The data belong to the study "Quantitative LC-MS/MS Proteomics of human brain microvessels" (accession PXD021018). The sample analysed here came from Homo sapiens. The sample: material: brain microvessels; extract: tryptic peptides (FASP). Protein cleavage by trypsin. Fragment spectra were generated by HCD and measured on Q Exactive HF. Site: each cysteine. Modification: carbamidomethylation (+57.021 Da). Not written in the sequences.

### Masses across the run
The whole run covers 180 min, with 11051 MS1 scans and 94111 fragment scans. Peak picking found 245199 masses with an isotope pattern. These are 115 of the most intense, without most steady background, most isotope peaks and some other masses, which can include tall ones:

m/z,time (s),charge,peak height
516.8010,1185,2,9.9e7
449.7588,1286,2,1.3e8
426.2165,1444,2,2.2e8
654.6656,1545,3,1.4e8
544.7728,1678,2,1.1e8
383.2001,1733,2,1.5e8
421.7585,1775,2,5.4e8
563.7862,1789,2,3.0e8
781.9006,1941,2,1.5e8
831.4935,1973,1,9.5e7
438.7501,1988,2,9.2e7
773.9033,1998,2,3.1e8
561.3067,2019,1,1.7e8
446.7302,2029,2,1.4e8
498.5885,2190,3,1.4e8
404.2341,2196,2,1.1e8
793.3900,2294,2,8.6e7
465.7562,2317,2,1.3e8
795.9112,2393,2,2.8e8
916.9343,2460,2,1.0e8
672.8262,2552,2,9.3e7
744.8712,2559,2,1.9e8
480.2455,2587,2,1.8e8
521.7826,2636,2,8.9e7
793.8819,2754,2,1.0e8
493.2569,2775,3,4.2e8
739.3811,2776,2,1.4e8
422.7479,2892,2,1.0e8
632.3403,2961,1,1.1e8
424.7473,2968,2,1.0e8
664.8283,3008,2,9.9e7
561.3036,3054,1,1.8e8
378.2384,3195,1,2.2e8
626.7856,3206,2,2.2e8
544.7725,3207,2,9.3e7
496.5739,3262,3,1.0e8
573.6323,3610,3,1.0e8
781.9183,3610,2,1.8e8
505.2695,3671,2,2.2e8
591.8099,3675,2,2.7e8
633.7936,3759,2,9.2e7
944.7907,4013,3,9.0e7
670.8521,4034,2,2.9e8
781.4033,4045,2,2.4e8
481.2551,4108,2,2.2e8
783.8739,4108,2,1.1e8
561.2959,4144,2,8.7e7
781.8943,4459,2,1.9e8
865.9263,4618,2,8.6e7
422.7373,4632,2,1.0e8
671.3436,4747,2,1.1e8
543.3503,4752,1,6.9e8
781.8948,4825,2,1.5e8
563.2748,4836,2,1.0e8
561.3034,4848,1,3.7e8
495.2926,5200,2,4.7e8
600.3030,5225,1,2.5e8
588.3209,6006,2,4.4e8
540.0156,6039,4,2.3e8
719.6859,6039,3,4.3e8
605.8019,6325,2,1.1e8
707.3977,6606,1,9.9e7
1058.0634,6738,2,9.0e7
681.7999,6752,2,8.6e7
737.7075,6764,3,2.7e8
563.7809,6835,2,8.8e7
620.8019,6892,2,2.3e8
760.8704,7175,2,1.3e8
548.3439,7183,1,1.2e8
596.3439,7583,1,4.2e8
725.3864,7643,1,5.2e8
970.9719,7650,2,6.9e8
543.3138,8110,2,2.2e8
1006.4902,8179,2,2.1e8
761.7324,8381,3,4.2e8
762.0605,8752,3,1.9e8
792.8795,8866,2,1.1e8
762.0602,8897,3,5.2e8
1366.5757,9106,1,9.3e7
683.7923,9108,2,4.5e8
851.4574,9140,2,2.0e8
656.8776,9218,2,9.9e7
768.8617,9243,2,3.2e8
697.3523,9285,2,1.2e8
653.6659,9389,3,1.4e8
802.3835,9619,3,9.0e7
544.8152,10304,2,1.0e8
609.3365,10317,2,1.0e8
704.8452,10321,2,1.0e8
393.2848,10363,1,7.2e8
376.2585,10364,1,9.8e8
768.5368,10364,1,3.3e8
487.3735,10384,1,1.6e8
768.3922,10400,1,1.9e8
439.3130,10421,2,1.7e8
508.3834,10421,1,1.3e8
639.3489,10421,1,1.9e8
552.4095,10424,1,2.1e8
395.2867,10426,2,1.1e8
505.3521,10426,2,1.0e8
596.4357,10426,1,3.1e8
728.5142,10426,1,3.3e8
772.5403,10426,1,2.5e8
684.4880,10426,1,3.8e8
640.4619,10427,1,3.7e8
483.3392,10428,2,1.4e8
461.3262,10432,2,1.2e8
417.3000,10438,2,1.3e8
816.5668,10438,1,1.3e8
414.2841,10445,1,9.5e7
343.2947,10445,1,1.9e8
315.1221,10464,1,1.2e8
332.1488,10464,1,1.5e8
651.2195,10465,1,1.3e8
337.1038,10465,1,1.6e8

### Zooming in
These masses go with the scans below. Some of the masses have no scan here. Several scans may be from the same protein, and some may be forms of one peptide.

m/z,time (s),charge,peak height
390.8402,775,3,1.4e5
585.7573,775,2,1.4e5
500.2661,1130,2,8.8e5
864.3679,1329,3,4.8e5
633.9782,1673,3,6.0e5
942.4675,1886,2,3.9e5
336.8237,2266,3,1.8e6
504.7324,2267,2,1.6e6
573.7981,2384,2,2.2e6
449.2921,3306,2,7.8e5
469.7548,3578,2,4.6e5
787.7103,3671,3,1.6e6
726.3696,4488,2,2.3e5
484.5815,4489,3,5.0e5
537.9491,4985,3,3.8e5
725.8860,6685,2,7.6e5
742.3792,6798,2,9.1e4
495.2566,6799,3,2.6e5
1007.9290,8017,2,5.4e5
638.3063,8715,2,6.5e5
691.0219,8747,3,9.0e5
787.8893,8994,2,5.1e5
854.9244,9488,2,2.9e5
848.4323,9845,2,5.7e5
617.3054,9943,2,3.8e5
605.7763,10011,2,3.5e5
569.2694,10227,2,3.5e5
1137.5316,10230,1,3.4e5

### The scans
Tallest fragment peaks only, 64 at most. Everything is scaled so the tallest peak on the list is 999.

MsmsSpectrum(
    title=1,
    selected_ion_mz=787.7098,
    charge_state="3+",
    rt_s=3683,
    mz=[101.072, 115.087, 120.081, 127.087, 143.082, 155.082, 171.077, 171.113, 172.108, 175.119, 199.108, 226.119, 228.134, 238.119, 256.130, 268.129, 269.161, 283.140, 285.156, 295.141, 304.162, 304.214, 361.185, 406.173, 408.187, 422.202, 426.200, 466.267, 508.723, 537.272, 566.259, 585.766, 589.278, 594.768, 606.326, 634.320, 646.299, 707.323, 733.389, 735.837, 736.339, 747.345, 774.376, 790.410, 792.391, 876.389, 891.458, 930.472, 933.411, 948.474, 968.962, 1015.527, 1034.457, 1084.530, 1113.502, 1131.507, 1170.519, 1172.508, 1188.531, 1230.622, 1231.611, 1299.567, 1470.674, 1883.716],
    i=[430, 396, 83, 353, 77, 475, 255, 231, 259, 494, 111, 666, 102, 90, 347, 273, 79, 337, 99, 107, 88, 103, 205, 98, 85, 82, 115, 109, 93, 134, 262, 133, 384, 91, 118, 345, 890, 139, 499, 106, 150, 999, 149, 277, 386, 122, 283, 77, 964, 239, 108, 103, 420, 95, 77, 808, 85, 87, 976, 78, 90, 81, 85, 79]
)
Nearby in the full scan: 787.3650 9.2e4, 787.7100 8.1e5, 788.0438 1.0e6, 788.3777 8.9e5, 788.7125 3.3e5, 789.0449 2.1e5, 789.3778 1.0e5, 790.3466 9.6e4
Sequence: TGPP[+15.9949]GPP[+15.9949]GVVGPQGPTGETGPMGER (prob. 0.70); something unlisted (prob. 0.30)
Protein: Collagen alpha-1(V) chain (COL5A1, P20908), if the peptide is right
Fragment matches:
101.072	Imm-Q
127.087	int. GP-28
143.082	int. P[+15.9949]G-28
155.082	int. GP
171.077	int. P[+15.9949]G
171.113	int. PT-28
175.119	y1
199.108	int. PT
226.119	int. PQ
228.134	a3
238.119	b3-18
256.130	b3
268.129	int. GPP[+15.9949]
283.140	int. GPQ
295.141	y5(2+)
304.162	y2
361.185	y3
408.187	b5-18
426.200	b5
466.267	int. PP[+15.9949]GVV
508.723	y10-18(2+)
537.272	int. P[+15.9949]GPP[+15.9949]GV
566.259	y11(2+)
585.766	y12-18(2+)
589.278	y5
594.768	y12(2+)
646.299	y6
707.323	y14(2+)
735.837	y15(2+)
736.339	y15(2+) isotope
747.345	y7
774.376	b9-18
792.391	b9
876.389	y8
891.458	b10
930.472	b11-18
933.411	y9
948.474	b11
1034.457	y10
1113.502	y11-18
1131.507	y11
1170.519	y12-18
1188.531	y12
1230.622	b14
1299.567	y13-17
1470.674	y15

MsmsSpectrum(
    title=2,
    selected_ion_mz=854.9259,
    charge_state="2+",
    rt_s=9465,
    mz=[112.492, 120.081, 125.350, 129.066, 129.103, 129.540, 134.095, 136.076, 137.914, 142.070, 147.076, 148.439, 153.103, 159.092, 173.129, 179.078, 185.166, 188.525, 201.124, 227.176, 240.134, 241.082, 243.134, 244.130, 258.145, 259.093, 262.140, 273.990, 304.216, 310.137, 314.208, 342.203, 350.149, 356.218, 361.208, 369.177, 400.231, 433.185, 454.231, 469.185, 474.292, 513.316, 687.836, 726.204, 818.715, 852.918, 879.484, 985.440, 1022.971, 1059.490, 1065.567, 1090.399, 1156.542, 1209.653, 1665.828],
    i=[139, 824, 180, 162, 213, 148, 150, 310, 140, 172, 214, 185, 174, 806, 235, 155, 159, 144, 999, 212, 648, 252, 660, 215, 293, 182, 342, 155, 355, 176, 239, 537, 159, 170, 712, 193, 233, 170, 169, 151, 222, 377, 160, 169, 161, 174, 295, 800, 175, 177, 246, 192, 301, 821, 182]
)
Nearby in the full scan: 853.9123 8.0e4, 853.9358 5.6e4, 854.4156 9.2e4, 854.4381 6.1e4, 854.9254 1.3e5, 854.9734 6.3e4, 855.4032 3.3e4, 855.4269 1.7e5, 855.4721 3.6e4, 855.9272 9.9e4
Sequence: GSLEEQWYLEIVDK (prob. 0.90)
Protein: Zinc finger protein 512 (ZNF512, Q96ME7)
Fragment matches:
129.103	y1-18
136.076	Imm-Y
159.092	Imm-W
240.134	b3-18
244.130	y2-18
258.145	b3
262.140	y2
342.203	int. EIV
356.218	int. LEI
361.208	y3
369.177	b4-18
474.292	y4
879.484	y7
1065.567	y8

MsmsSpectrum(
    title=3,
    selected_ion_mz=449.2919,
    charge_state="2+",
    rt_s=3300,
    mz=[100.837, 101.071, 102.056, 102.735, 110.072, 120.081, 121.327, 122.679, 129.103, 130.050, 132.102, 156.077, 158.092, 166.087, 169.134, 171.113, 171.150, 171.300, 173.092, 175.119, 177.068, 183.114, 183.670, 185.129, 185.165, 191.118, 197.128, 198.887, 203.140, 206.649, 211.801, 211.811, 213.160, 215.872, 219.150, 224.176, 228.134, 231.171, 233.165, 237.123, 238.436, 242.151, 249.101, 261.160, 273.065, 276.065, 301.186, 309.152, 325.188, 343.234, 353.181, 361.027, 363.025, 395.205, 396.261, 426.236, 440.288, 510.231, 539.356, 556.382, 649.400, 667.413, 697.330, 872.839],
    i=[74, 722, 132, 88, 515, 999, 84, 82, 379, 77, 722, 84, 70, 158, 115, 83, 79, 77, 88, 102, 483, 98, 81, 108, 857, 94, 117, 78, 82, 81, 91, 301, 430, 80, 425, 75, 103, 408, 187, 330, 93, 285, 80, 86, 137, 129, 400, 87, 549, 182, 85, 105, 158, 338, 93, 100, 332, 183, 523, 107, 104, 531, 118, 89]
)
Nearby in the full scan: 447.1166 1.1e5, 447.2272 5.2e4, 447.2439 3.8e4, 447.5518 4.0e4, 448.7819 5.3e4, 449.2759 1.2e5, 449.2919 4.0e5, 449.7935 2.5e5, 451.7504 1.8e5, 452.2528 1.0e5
Sequence: KLTPVQVL (prob. 0.99)
Protein: Sorbin and SH3 domain-containing protein 1 (SORBS1, Q9BX66)
Fragment matches:
101.071	Imm-Q
132.102	y1
213.160	y2-18
224.176	b2-18
231.171	y2
325.188	int. PVQ
343.234	b3
426.236	int. TPVQ
440.288	b4
539.356	b5
649.400	b6-18
667.413	b6

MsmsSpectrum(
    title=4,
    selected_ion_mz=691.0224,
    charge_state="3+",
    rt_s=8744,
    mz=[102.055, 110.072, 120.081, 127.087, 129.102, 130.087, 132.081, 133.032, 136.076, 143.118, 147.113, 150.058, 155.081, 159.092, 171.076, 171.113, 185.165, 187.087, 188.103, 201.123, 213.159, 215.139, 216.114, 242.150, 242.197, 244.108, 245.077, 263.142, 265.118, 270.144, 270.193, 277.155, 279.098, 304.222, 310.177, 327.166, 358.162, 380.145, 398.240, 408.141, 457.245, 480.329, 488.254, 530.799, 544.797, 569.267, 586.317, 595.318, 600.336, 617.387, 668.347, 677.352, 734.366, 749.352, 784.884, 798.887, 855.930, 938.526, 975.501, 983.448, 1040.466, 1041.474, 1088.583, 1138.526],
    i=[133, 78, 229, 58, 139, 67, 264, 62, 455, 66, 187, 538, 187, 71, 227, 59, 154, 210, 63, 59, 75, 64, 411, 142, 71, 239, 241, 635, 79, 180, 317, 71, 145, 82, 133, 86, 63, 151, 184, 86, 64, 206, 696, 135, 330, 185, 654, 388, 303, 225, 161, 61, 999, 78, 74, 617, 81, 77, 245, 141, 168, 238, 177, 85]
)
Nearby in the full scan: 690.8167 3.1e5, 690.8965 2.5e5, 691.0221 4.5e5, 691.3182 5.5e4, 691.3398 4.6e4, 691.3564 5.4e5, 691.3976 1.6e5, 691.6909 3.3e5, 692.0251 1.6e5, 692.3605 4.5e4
Sequence: RIPIHNEDITYDELVLM (prob. 0.99)
Protein: Protein TFG (TFG, Q92734)
Fragment matches:
102.055	Imm-E
110.072	Imm-H
127.087	b2-17(2+)
136.076	Imm-Y
150.058	y1
185.165	int. LV-28
213.159	int. LV
215.139	int. IT
242.197	a2
245.077	int. ED
263.142	y2
265.118	int. TY
270.193	b2
279.098	int. YD
358.162	int. EDI
380.145	int. TYD
408.141	int. YDE
480.329	b4
488.254	b8(2+)
544.797	b9(2+)
595.318	b10(2+)
617.387	b5
734.366	b12(2+)
798.887	b13(2+)
975.501	b8
1088.583	b9

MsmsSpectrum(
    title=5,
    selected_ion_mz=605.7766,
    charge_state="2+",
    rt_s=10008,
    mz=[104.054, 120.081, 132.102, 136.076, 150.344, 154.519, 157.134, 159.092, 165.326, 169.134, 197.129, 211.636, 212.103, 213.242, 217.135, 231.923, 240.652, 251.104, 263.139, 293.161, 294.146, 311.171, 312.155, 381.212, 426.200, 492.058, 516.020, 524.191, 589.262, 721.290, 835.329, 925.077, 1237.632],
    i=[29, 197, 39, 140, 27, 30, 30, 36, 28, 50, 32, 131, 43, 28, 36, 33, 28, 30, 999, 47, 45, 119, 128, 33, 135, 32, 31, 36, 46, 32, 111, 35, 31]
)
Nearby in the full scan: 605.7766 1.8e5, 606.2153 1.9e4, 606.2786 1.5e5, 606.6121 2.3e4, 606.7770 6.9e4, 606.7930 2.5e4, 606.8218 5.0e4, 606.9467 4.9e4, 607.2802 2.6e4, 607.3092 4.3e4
Sequence: NPVDYMDLPF (prob. 0.99)
Protein: Sorbin and SH3 domain-containing protein 1 (SORBS1, Q9BX66)
Fragment matches:
104.054	Imm-M
120.081	Imm-F
136.076	Imm-Y
169.134	int. PV-28
197.129	int. PV
212.103	b2
263.139	y2
293.161	b3-18
294.146	b3-17
311.171	b3
312.155	int. PVD
426.200	b4
589.262	b5
721.290	int. PVDYMD
835.329	b7

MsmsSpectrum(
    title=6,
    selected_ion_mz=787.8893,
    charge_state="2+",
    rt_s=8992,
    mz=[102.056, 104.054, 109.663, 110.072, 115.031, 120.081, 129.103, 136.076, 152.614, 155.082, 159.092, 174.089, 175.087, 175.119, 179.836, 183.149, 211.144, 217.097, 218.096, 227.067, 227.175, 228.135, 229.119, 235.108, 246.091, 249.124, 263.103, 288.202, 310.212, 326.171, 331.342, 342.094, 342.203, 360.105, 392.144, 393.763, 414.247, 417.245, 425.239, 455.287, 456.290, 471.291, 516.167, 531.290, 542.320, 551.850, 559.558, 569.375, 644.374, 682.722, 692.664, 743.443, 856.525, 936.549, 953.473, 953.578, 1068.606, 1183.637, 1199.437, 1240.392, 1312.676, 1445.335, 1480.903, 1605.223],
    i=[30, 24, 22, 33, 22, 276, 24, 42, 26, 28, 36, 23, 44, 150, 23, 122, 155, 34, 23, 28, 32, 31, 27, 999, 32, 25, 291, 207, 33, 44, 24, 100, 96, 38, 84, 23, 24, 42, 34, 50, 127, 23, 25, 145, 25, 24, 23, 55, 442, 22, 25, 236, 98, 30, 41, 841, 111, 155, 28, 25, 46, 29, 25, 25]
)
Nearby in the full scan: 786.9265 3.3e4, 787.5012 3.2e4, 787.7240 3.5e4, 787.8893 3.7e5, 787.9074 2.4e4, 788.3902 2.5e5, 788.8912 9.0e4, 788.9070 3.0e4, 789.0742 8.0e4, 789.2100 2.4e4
Sequence: DFEDDPLVLNEIR (prob. 0.99)
Protein: 17S U2 SnRNP complex component HTATSF1 (HTATSF1, O43719)
Fragment matches:
102.056	Imm-E
120.081	Imm-F
175.119	y1
183.149	int. PL-28
211.144	int. PL
228.135	int. LN
235.108	a2
263.103	b2
288.202	y2
310.212	int. PLV
326.171	int. DPL
342.094	int. EDD-18
360.105	int. EDD
392.144	b3
417.245	y3
425.239	int. DPLV
531.290	y4
644.374	y5
743.443	y6
856.525	y7
936.549	y8-17
953.578	y8
1068.606	y9
1183.637	y10
1312.676	y11

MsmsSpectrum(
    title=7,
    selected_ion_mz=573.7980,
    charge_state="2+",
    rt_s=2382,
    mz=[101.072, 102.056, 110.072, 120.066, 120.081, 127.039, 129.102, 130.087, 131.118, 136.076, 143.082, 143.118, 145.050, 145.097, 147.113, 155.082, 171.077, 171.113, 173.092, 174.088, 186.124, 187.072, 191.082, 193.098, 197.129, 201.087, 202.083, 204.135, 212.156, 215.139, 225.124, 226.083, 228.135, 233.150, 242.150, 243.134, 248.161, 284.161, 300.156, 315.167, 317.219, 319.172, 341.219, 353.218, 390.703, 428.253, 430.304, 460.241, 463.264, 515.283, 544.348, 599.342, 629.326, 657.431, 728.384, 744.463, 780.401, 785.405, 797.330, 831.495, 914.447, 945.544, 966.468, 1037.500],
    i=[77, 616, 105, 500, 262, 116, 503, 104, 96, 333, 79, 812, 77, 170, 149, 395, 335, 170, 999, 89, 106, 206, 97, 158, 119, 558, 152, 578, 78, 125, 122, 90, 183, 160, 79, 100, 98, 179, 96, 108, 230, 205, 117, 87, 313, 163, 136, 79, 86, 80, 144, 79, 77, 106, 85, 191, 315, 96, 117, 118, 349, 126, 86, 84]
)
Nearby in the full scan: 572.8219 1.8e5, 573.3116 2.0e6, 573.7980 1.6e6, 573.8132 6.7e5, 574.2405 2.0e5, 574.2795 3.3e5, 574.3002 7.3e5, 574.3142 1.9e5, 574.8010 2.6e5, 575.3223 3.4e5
Sequence: KVEELEGEIT (prob. 0.99)
Protein: Bone marrow stromal antigen 2 (BST2, Q10589)
Fragment matches:
102.056	y1-18
120.066	y1
215.139	y2-18
233.150	y2
599.342	b5
728.384	b6
785.405	b7
914.447	b8

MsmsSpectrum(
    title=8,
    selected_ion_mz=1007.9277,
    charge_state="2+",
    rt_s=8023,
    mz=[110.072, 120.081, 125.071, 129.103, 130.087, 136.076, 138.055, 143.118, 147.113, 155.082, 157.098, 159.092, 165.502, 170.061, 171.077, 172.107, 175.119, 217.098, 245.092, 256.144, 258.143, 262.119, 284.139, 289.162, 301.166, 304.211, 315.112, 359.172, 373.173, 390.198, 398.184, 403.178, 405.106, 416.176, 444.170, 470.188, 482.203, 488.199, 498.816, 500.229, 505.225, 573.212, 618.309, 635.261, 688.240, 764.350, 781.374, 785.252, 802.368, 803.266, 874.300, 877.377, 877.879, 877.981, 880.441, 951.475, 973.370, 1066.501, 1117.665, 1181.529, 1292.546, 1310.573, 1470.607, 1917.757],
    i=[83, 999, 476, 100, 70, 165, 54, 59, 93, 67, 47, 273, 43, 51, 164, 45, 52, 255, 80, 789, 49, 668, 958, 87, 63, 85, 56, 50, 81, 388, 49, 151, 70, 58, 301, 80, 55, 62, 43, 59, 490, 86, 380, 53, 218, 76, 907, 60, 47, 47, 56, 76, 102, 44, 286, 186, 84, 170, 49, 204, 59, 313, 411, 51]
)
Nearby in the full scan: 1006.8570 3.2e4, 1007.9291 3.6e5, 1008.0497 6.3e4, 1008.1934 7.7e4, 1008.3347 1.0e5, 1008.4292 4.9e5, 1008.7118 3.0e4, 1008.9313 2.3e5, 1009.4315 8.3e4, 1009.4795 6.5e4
Sequence: FNPWCEDDAVYLDNEK (prob. 0.99)
Protein: Coagulation factor XIII A chain (F13A1, P00488)
Fragment matches:
120.081	Imm-F
129.103	y1-18
130.087	y1-17
136.076	Imm-Y
147.113	y1
159.092	Imm-W
245.092	b2-17
256.144	int. PW-28
258.143	y2-18
262.119	b2
284.139	int. PW
359.172	b3
373.173	y3-17
390.198	y3
398.184	int. NPW
405.106	int. CED
444.170	int. PWC
488.199	y4-17
505.225	y4
573.212	int. PWCE
618.309	y5
688.240	int. PWCED
764.350	y6-17
781.374	y6
803.266	int. PWCEDD
877.377	y14(2+)
877.879	y14(2+) isotope
880.441	y7
951.475	y8
1066.501	y9
1181.529	y10
1310.573	y11
1470.607	y12

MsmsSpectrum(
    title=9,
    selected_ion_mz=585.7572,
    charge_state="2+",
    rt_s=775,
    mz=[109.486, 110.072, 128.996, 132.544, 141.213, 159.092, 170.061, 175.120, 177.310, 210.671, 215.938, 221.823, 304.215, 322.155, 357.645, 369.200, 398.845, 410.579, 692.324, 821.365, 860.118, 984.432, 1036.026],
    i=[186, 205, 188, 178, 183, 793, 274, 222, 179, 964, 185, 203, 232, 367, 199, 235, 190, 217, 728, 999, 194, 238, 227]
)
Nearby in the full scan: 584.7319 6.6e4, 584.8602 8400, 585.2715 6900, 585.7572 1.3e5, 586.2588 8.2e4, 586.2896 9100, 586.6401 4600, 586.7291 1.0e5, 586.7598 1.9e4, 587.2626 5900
Sequence: WYEGEHHGR (prob. 0.99)
Protein: Sorbin and SH3 domain-containing protein 1 (SORBS1, Q9BX66) (or a close relative)
Fragment matches:
110.072	Imm-H
159.092	Imm-W
175.120	y1
322.155	a2
369.200	y3
692.324	y6
821.365	y7
984.432	y8

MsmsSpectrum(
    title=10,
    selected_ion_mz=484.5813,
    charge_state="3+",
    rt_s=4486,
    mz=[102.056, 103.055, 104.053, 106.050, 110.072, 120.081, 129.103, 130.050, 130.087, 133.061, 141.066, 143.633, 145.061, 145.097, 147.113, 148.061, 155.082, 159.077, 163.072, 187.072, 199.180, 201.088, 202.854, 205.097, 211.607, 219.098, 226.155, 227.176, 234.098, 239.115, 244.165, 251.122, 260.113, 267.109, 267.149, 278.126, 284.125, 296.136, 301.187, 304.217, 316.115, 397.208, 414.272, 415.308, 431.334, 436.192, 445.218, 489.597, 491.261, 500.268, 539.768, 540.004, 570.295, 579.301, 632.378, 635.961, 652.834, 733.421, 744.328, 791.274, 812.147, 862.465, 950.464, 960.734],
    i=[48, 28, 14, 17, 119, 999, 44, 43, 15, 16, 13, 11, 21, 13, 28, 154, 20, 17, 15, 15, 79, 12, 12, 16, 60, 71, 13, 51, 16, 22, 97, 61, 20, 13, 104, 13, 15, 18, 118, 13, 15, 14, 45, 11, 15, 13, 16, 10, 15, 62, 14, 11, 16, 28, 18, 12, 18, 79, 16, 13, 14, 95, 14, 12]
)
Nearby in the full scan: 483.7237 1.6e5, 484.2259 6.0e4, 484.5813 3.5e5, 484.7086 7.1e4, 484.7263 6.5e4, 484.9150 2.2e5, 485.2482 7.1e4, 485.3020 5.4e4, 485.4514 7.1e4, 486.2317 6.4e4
Sequence: FFGTHETAFLGPK (prob. 0.99)
Protein: PC4 and SFRS1-interacting protein (PSIP1, O75475) (or a close relative)
Fragment matches:
102.056	Imm-E
110.072	Imm-H
120.081	Imm-F
129.103	y1-18
130.087	y1-17
141.066	int. GT-18
147.113	y1
155.082	int. GP
159.077	int. GT
205.097	int. FG
226.155	y2-18
239.115	int. TH
244.165	y2
267.109	int. HE
267.149	a2
278.126	int. GTH-18
296.136	int. GTH
301.187	y3
414.272	y4
491.261	y9-18(2+)
500.268	y9(2+)
570.295	y11-18(2+)
579.301	y11(2+)
632.378	y6
652.834	y12(2+)
733.421	y7
862.465	y8

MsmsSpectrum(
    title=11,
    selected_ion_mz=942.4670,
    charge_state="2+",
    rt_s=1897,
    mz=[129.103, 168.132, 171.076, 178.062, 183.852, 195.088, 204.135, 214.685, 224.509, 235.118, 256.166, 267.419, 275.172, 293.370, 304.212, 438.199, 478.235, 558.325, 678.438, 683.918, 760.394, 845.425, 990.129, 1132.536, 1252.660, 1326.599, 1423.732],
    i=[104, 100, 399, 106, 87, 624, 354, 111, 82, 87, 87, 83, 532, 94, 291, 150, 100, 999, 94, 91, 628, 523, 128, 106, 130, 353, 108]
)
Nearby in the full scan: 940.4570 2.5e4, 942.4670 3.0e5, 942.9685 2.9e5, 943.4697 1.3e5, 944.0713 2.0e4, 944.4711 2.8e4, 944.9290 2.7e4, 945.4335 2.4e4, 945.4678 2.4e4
Sequence: GHP[+15.9949]GPP[+15.9949]GPP[+15.9949]GEQGLP[+15.9949]GLAGK (prob. 0.35); something unlisted (prob. 0.65)
Protein: Collagen alpha-1(V) chain (COL5A1, P20908), if the peptide is right
Fragment matches:
129.103	y1-18
171.076	int. P[+15.9949]G
195.088	b2
204.135	y2
275.172	y3
438.199	int. P[+15.9949]GPP[+15.9949]G
558.325	y6
760.394	y16(2+)
845.425	y18(2+)
1252.660	y13
1326.599	b14

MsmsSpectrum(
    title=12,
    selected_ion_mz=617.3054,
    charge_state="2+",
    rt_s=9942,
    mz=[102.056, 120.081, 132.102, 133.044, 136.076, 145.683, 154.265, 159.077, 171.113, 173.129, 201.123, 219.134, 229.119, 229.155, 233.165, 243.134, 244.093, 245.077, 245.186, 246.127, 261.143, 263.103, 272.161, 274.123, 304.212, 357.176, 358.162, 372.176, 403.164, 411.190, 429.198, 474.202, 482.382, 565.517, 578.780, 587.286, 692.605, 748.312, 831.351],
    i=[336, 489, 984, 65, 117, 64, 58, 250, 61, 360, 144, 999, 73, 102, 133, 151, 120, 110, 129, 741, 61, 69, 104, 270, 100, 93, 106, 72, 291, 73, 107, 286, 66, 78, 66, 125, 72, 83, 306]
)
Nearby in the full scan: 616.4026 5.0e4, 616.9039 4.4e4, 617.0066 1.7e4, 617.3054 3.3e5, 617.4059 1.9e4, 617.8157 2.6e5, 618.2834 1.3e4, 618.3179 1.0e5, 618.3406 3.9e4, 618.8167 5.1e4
Sequence: CIEALDELASL (prob. 0.99)
Protein: PC4 and SFRS1-interacting protein (PSIP1, O75475)
Fragment matches:
102.056	Imm-E
132.102	y1
133.044	a1
159.077	int. AS
201.123	y2-18
219.134	y2
229.119	int. LD
243.134	int. IE
245.077	int. DE
246.127	a2
272.161	y3-18
274.123	b2
358.162	int. LDE
403.164	b3
429.198	int. EALD
474.202	b4
587.286	b5
831.351	b7

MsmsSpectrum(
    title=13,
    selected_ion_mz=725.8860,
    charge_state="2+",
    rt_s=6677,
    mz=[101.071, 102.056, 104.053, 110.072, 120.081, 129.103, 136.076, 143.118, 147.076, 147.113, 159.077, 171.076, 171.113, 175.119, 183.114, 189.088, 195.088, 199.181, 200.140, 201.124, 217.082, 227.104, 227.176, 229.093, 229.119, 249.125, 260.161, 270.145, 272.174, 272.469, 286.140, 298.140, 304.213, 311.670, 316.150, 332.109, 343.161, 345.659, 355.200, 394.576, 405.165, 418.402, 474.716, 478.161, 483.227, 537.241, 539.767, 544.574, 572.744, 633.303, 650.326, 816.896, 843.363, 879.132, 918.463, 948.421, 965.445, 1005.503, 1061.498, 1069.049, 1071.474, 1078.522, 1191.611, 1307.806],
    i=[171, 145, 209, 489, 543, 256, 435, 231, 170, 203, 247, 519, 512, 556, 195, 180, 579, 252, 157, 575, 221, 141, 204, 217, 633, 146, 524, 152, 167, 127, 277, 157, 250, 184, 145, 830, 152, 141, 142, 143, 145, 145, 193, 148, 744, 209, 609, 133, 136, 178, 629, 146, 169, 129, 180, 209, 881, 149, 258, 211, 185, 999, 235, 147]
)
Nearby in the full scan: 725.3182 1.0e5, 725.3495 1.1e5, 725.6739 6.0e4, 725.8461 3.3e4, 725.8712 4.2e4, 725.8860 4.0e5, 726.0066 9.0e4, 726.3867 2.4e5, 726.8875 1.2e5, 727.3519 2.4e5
Sequence: GHLDNISNNLLIGA (prob. 0.99)
Protein: Aconitate hydratase, mitochondrial (ACO2, Q99798)
Fragment matches:
110.072	Imm-H
147.076	y2
195.088	b2
260.161	y3
343.161	int. LDN
474.716	b9-17(2+)
483.227	b9(2+)
537.241	b5
539.767	b10(2+)
633.303	b6-17
650.326	b6
948.421	b9-17
965.445	b9
1061.498	b10-17
1078.522	b10
1191.611	b11

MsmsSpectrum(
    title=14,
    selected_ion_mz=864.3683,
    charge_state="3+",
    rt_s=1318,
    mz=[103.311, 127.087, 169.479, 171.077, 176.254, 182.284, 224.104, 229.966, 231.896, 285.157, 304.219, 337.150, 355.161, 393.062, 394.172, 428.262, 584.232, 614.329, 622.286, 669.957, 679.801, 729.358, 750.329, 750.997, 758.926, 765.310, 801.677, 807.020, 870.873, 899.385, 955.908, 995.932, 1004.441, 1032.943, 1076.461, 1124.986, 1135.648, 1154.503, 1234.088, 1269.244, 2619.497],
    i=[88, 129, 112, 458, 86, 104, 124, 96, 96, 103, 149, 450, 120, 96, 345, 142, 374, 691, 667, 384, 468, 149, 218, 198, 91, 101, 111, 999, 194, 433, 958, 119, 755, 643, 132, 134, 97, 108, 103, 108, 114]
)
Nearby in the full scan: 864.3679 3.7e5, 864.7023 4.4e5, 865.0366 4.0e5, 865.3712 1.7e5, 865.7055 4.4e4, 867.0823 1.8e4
Sequence: GDP[+15.9949]GPSGPP[+15.9949]GPP[+15.9949]GDDGERGDDGEVGPR (prob. 0.35); something unlisted (prob. 0.65)
Protein: Collagen alpha-1(V) chain (COL5A1, P20908), if the peptide is right
Fragment matches:
171.077	int. P[+15.9949]G
355.161	int. P[+15.9949]GPS
428.262	y4
584.232	b7
614.329	y6
622.286	y12(2+)
679.801	y13(2+)
729.358	y7
807.020	y25(3+)
870.873	y17(2+)
899.385	y18(2+)
955.908	y19(2+)
995.932	y20-17(2+)
1004.441	y20(2+)
1032.943	y21(2+)
1076.461	y22(2+)
1124.986	y23(2+)

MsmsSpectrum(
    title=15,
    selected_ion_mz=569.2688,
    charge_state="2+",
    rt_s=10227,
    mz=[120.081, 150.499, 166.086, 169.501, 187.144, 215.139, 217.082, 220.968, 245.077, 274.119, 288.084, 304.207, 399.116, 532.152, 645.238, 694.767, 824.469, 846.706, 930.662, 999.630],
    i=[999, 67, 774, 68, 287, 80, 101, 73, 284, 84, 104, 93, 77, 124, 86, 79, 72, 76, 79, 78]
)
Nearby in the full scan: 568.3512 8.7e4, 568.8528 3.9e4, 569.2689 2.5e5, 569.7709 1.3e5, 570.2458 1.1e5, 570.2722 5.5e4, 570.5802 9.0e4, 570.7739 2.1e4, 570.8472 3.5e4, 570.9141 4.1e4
Sequence: DEDGDLITIF (prob. 0.85); something unlisted (prob. 0.15)
Protein: Protein TFG (TFG, Q92734)
Fragment matches:
120.081	Imm-F
166.086	y1
187.144	int. IT-28
215.139	int. IT
217.082	a2
245.077	b2
288.084	int. DGD
399.116	b4-18
532.152	b5
645.238	b6

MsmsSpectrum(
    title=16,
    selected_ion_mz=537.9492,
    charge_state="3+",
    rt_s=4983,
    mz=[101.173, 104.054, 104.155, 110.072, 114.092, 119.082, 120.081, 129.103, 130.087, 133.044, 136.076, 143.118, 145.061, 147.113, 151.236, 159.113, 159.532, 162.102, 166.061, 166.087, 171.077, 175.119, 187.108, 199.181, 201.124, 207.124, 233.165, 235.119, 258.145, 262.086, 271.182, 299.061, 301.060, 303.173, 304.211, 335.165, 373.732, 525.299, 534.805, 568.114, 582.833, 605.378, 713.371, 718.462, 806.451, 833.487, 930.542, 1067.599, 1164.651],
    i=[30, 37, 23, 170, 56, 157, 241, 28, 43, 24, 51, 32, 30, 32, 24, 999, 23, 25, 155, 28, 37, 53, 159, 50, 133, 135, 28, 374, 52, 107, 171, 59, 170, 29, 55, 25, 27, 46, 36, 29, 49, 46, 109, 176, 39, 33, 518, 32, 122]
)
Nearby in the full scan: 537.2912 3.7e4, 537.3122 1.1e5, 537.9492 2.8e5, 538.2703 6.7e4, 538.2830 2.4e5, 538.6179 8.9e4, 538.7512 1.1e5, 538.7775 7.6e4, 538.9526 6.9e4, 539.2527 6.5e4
Sequence: SVTCPHPDIFLVAR (prob. 0.99)
Protein: Dedicator of cytokinesis protein 9 (DOCK9, Q9BZ29)
Fragment matches:
110.072	Imm-H
120.081	Imm-F
133.044	Imm-C(cam)
159.113	a2
175.119	y1
187.108	b2
201.124	int. VT
207.124	int. PH-28
235.119	int. PH
262.086	int. TC
525.299	y9-18(2+)
582.833	y10(2+)
605.378	y5
713.371	y12(2+)
718.462	y6
833.487	y7
930.542	y8
1067.599	y9
1164.651	y10

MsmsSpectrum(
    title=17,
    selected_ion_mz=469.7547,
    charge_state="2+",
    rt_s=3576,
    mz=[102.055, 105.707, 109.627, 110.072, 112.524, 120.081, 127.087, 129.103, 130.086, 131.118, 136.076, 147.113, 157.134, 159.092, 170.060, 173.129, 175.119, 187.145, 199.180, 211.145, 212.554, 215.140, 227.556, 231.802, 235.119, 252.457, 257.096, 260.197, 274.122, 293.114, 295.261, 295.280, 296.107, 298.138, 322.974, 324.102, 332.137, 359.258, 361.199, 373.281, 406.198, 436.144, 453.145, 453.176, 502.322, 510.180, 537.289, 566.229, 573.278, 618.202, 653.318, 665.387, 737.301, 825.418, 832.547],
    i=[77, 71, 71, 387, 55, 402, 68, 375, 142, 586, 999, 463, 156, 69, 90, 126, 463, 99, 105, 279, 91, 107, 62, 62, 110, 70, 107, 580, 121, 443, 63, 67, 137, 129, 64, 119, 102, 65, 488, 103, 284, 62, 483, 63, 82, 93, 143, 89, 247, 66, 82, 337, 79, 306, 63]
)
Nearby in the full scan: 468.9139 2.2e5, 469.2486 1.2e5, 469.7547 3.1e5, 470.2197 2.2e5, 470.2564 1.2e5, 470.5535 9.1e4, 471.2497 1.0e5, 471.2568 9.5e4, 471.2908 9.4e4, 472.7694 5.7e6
Sequence: LCYEILK (prob. 0.98)
Protein: Dedicator of cytokinesis protein 9 (DOCK9, Q9BZ29) (or a close relative)
Fragment matches:
102.055	Imm-E
129.103	y1-18
130.086	y1-17
136.076	Imm-Y
147.113	y1
260.197	y2
274.122	b2
373.281	y3
406.198	int. YEI
453.145	int. CYE
502.322	y4
566.229	b4
665.387	y5
825.418	y6

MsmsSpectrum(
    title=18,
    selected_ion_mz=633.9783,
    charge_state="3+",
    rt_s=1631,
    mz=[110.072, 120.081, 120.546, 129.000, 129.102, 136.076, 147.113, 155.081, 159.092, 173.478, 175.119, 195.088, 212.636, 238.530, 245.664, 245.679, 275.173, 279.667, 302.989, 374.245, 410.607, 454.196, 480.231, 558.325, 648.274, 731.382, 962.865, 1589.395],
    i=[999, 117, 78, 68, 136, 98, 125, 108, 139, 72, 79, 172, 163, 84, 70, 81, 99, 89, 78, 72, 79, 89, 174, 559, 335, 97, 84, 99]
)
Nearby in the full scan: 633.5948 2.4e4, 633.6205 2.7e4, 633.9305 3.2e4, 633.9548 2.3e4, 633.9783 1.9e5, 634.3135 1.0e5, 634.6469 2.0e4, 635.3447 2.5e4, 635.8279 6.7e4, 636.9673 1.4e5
Sequence: GHP[+15.9949]GP[+15.9949]P[+15.9949]GPP[+15.9949]GEQGLP[+15.9949]GLAGK (prob. 0.35); something unlisted (prob. 0.65)
Protein: Collagen alpha-1(V) chain (COL5A1, P20908), if the peptide is right
Fragment matches:
110.072	Imm-H
129.102	y1-18
147.113	y1
155.081	int. GP
195.088	b2
275.173	y3
279.667	y6(2+)
454.196	int. P[+15.9949]GP[+15.9949]P[+15.9949]G
558.325	y6
648.274	b7

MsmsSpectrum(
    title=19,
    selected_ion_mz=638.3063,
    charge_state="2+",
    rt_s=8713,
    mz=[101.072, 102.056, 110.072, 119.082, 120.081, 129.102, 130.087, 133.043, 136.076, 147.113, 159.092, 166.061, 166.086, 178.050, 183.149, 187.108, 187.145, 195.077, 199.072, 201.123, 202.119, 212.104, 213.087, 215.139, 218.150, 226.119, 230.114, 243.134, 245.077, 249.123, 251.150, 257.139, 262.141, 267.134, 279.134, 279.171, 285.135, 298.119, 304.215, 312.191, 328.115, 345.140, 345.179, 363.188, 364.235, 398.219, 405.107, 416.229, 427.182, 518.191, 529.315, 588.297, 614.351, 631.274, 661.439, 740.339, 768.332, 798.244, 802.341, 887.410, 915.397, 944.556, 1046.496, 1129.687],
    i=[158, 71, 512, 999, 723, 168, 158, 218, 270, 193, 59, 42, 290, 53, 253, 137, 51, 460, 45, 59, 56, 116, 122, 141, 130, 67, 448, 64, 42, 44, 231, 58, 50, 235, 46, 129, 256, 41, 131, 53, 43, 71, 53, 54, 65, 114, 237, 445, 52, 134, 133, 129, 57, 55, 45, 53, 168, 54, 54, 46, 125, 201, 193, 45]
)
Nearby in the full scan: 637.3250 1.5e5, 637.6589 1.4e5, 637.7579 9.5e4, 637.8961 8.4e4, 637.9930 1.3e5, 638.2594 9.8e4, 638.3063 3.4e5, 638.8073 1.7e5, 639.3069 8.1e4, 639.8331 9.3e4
Sequence: TQDECILHFL (prob. 0.99)
Protein: SWI/SNF complex subunit SMARCC2 (SMARCC2, Q8TAQ2) (or a close relative)
Fragment matches:
101.072	Imm-Q
102.056	Imm-E
110.072	Imm-H
120.081	Imm-F
133.043	Imm-C(cam)
202.119	a2
212.104	b2-18
213.087	b2-17
230.114	b2
279.171	y2
328.115	b3-17
345.140	b3
364.235	int. ILH
398.219	y3-18
405.107	int. DEC
416.229	y3
518.191	int. DECI
529.315	y4
1046.496	y8

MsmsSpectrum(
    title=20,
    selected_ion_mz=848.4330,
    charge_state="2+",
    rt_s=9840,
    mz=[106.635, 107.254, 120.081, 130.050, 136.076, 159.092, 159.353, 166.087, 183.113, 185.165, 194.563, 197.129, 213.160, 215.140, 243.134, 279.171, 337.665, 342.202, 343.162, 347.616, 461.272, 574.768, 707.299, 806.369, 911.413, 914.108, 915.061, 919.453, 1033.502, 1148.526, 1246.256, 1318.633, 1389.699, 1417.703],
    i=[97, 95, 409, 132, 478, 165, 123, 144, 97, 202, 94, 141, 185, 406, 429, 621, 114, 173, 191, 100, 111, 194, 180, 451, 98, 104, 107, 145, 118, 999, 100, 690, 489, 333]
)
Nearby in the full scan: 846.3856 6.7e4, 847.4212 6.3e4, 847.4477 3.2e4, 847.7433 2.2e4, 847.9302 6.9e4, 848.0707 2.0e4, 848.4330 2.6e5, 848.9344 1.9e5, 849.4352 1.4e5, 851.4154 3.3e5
Sequence: EREEYVLNDIGVIF (prob. 0.99)
Protein: Coagulation factor XIII A chain (F13A1, P00488)
Fragment matches:
120.081	Imm-F
136.076	Imm-Y
166.087	y1
185.165	int. VL-28
213.160	int. VL
279.171	y2
343.162	int. LND
574.768	b9(2+)
707.299	b5
806.369	b6
919.453	b7
1033.502	b8
1148.526	b9
1318.633	b11
1389.699	a12
1417.703	b12

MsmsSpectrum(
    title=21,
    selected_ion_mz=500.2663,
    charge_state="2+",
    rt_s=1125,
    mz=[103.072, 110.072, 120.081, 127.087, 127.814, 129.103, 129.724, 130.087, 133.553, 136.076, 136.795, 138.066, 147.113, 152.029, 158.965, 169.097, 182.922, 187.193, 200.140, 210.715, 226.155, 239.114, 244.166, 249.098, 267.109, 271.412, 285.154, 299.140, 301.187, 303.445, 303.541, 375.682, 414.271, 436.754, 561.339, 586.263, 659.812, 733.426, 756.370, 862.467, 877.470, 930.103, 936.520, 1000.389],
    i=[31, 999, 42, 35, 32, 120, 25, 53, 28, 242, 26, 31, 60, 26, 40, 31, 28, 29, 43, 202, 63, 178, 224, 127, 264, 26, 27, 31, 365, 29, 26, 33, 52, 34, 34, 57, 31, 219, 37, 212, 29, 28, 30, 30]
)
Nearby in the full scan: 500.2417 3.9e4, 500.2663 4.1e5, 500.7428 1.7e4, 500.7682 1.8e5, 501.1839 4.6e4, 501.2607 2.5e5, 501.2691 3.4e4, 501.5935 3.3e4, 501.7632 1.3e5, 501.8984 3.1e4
Relative to scan 10, the neutral mass is about 452.20 Da lighter. The peaks in common include scan 10's y1, y2, y3, y4, y7 and y8.
Sequence: HETAFLGPK (prob. 0.99)
Protein: PC4 and SFRS1-interacting protein (PSIP1, O75475) (or a close relative)
Fragment matches:
110.072	Imm-H
120.081	Imm-F
129.103	y1-18
130.087	y1-17
147.113	y1
226.155	y2-18
239.114	a2
244.166	y2
249.098	b2-18
267.109	b2
301.187	y3
414.271	y4
561.339	y5
586.263	b5
733.426	y7
756.370	b7
862.467	y8

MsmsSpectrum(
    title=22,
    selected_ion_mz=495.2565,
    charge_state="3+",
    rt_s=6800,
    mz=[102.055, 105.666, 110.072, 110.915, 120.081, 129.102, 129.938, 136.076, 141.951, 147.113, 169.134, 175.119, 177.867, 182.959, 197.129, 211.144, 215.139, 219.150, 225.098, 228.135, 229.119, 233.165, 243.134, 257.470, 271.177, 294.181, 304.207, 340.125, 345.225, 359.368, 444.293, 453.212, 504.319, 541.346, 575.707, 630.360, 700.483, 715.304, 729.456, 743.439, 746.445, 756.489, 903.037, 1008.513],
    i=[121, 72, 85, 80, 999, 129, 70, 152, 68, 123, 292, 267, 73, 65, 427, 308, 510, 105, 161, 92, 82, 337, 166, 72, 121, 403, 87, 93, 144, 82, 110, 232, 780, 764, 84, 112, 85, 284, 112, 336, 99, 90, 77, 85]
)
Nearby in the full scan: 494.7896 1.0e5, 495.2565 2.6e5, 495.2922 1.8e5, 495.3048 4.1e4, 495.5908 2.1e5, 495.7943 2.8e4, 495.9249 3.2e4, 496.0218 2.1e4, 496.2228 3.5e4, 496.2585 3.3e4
Sequence: SHDLFDIDPVVAR (prob. 0.99)
Protein: E3 ubiquitin-protein ligase TRIP12 (TRIP12, Q14669)
Fragment matches:
110.072	Imm-H
120.081	Imm-F
175.119	y1
225.098	b2
271.177	y5(2+)
340.125	b3
345.225	y3
444.293	y4
453.212	b4
541.346	y5
715.304	b6

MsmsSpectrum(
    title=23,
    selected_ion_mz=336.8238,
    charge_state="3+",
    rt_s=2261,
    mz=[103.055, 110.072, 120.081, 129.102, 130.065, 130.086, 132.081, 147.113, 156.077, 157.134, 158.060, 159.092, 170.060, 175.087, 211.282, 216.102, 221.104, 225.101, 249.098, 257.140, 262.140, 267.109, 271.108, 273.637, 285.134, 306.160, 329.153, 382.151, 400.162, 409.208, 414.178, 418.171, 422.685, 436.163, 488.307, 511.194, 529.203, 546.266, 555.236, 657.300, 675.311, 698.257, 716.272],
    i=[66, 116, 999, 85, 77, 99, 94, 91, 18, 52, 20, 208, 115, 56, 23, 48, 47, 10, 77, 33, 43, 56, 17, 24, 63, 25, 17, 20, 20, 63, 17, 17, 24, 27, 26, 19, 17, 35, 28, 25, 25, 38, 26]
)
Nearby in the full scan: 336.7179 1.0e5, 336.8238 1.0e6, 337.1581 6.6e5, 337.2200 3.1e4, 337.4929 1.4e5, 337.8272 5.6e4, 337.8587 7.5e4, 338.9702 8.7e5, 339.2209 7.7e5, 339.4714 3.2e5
Sequence: FWEHFDK (prob. 0.99)
Protein: Elongation factor 1-gamma (EEF1G, P26641)
Fragment matches:
110.072	Imm-H
120.081	Imm-F
129.102	y1-18
130.086	y1-17
147.113	y1
159.092	Imm-W
249.098	int. EH-18
257.140	int. HF-28
262.140	y2
267.109	int. EH
273.637	y4(2+)
285.134	int. HF
306.160	a2
329.153	y5-18(2+)
400.162	int. HFD
409.208	y3
414.178	int. EHF
422.685	y6-17(2+)
529.203	int. EHFD
546.266	y4
657.300	y5-18
675.311	y5

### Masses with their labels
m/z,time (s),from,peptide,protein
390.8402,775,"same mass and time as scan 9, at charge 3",WYEGEHHGR,SORBS1 (or a close relative)
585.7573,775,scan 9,WYEGEHHGR,SORBS1 (or a close relative)
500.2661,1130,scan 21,HETAFLGPK,PSIP1 (or a close relative)
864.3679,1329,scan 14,GDP[+15.9949]GPSGPP[+15.9949]GPP[+15.9949]GDDGERGDDGEVGPR (only a guess),"COL5A1, if the peptide is right"
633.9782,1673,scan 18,GHP[+15.9949]GP[+15.9949]P[+15.9949]GPP[+15.9949]GEQGLP[+15.9949]GLAGK (only a guess),"COL5A1, if the peptide is right"
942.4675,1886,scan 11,GHP[+15.9949]GPP[+15.9949]GPP[+15.9949]GEQGLP[+15.9949]GLAGK (only a guess),"COL5A1, if the peptide is right"
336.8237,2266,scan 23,FWEHFDK,EEF1G
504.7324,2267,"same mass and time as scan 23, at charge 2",FWEHFDK,EEF1G
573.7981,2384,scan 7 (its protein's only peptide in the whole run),KVEELEGEIT,BST2 (rests on one peptide)
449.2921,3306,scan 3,KLTPVQVL,SORBS1
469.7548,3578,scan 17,LCYEILK,DOCK9 (or a close relative)
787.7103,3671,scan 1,TGPP[+15.9949]GPP[+15.9949]GVVGPQGPTGETGPMGER (uncertain),"COL5A1, if the peptide is right"
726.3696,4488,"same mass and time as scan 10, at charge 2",FFGTHETAFLGPK,PSIP1 (or a close relative)
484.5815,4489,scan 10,FFGTHETAFLGPK,PSIP1 (or a close relative)
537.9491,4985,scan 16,SVTCPHPDIFLVAR,DOCK9
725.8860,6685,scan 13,GHLDNISNNLLIGA,ACO2
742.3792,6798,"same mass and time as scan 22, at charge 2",SHDLFDIDPVVAR,TRIP12
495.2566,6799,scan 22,SHDLFDIDPVVAR,TRIP12
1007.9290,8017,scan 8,FNPWCEDDAVYLDNEK,F13A1
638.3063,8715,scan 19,TQDECILHFL,SMARCC2 (or a close relative)
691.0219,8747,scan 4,RIPIHNEDITYDELVLM,TFG
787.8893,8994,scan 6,DFEDDPLVLNEIR,HTATSF1
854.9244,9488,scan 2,GSLEEQWYLEIVDK,ZNF512
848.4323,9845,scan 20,EREEYVLNDIGVIF,F13A1
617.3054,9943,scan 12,CIEALDELASL,PSIP1
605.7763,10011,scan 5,NPVDYMDLPF,SORBS1
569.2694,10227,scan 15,DEDGDLITIF,TFG
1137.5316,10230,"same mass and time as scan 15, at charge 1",DEDGDLITIF,TFG

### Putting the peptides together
- Scans 3, 5 and 9: 3 peptides of Sorbin and SH3 domain-containing protein 1 (SORBS1, Q9BX66). These scans cover residues 830-838, 860-867 and 933-942 of its 1292 residues. 1 of the peptides could also come from a close relative.
- Scans 4 and 15: 2 peptides of Protein TFG (TFG, Q92734). These scans cover residues 23-39 and 60-69 of its 400 residues.
- Scans 8 and 20: 2 peptides of Coagulation factor XIII A chain (F13A1, P00488). These scans cover residues 185-214 of its 732 residues.
- Scans 10, 12 and 21: 3 peptides of PC4 and SFRS1-interacting protein (PSIP1, O75475). These scans cover residues 44-56 and 373-383 of its 530 residues. 2 of the peptides could also come from a close relative.
- Scans 16 and 17: 2 peptides of Dedicator of cytokinesis protein 9 (DOCK9, Q9BZ29). These scans cover residues 465-478 and 1478-1484 of its 2069 residues. 1 of the peptides could also come from a close relative.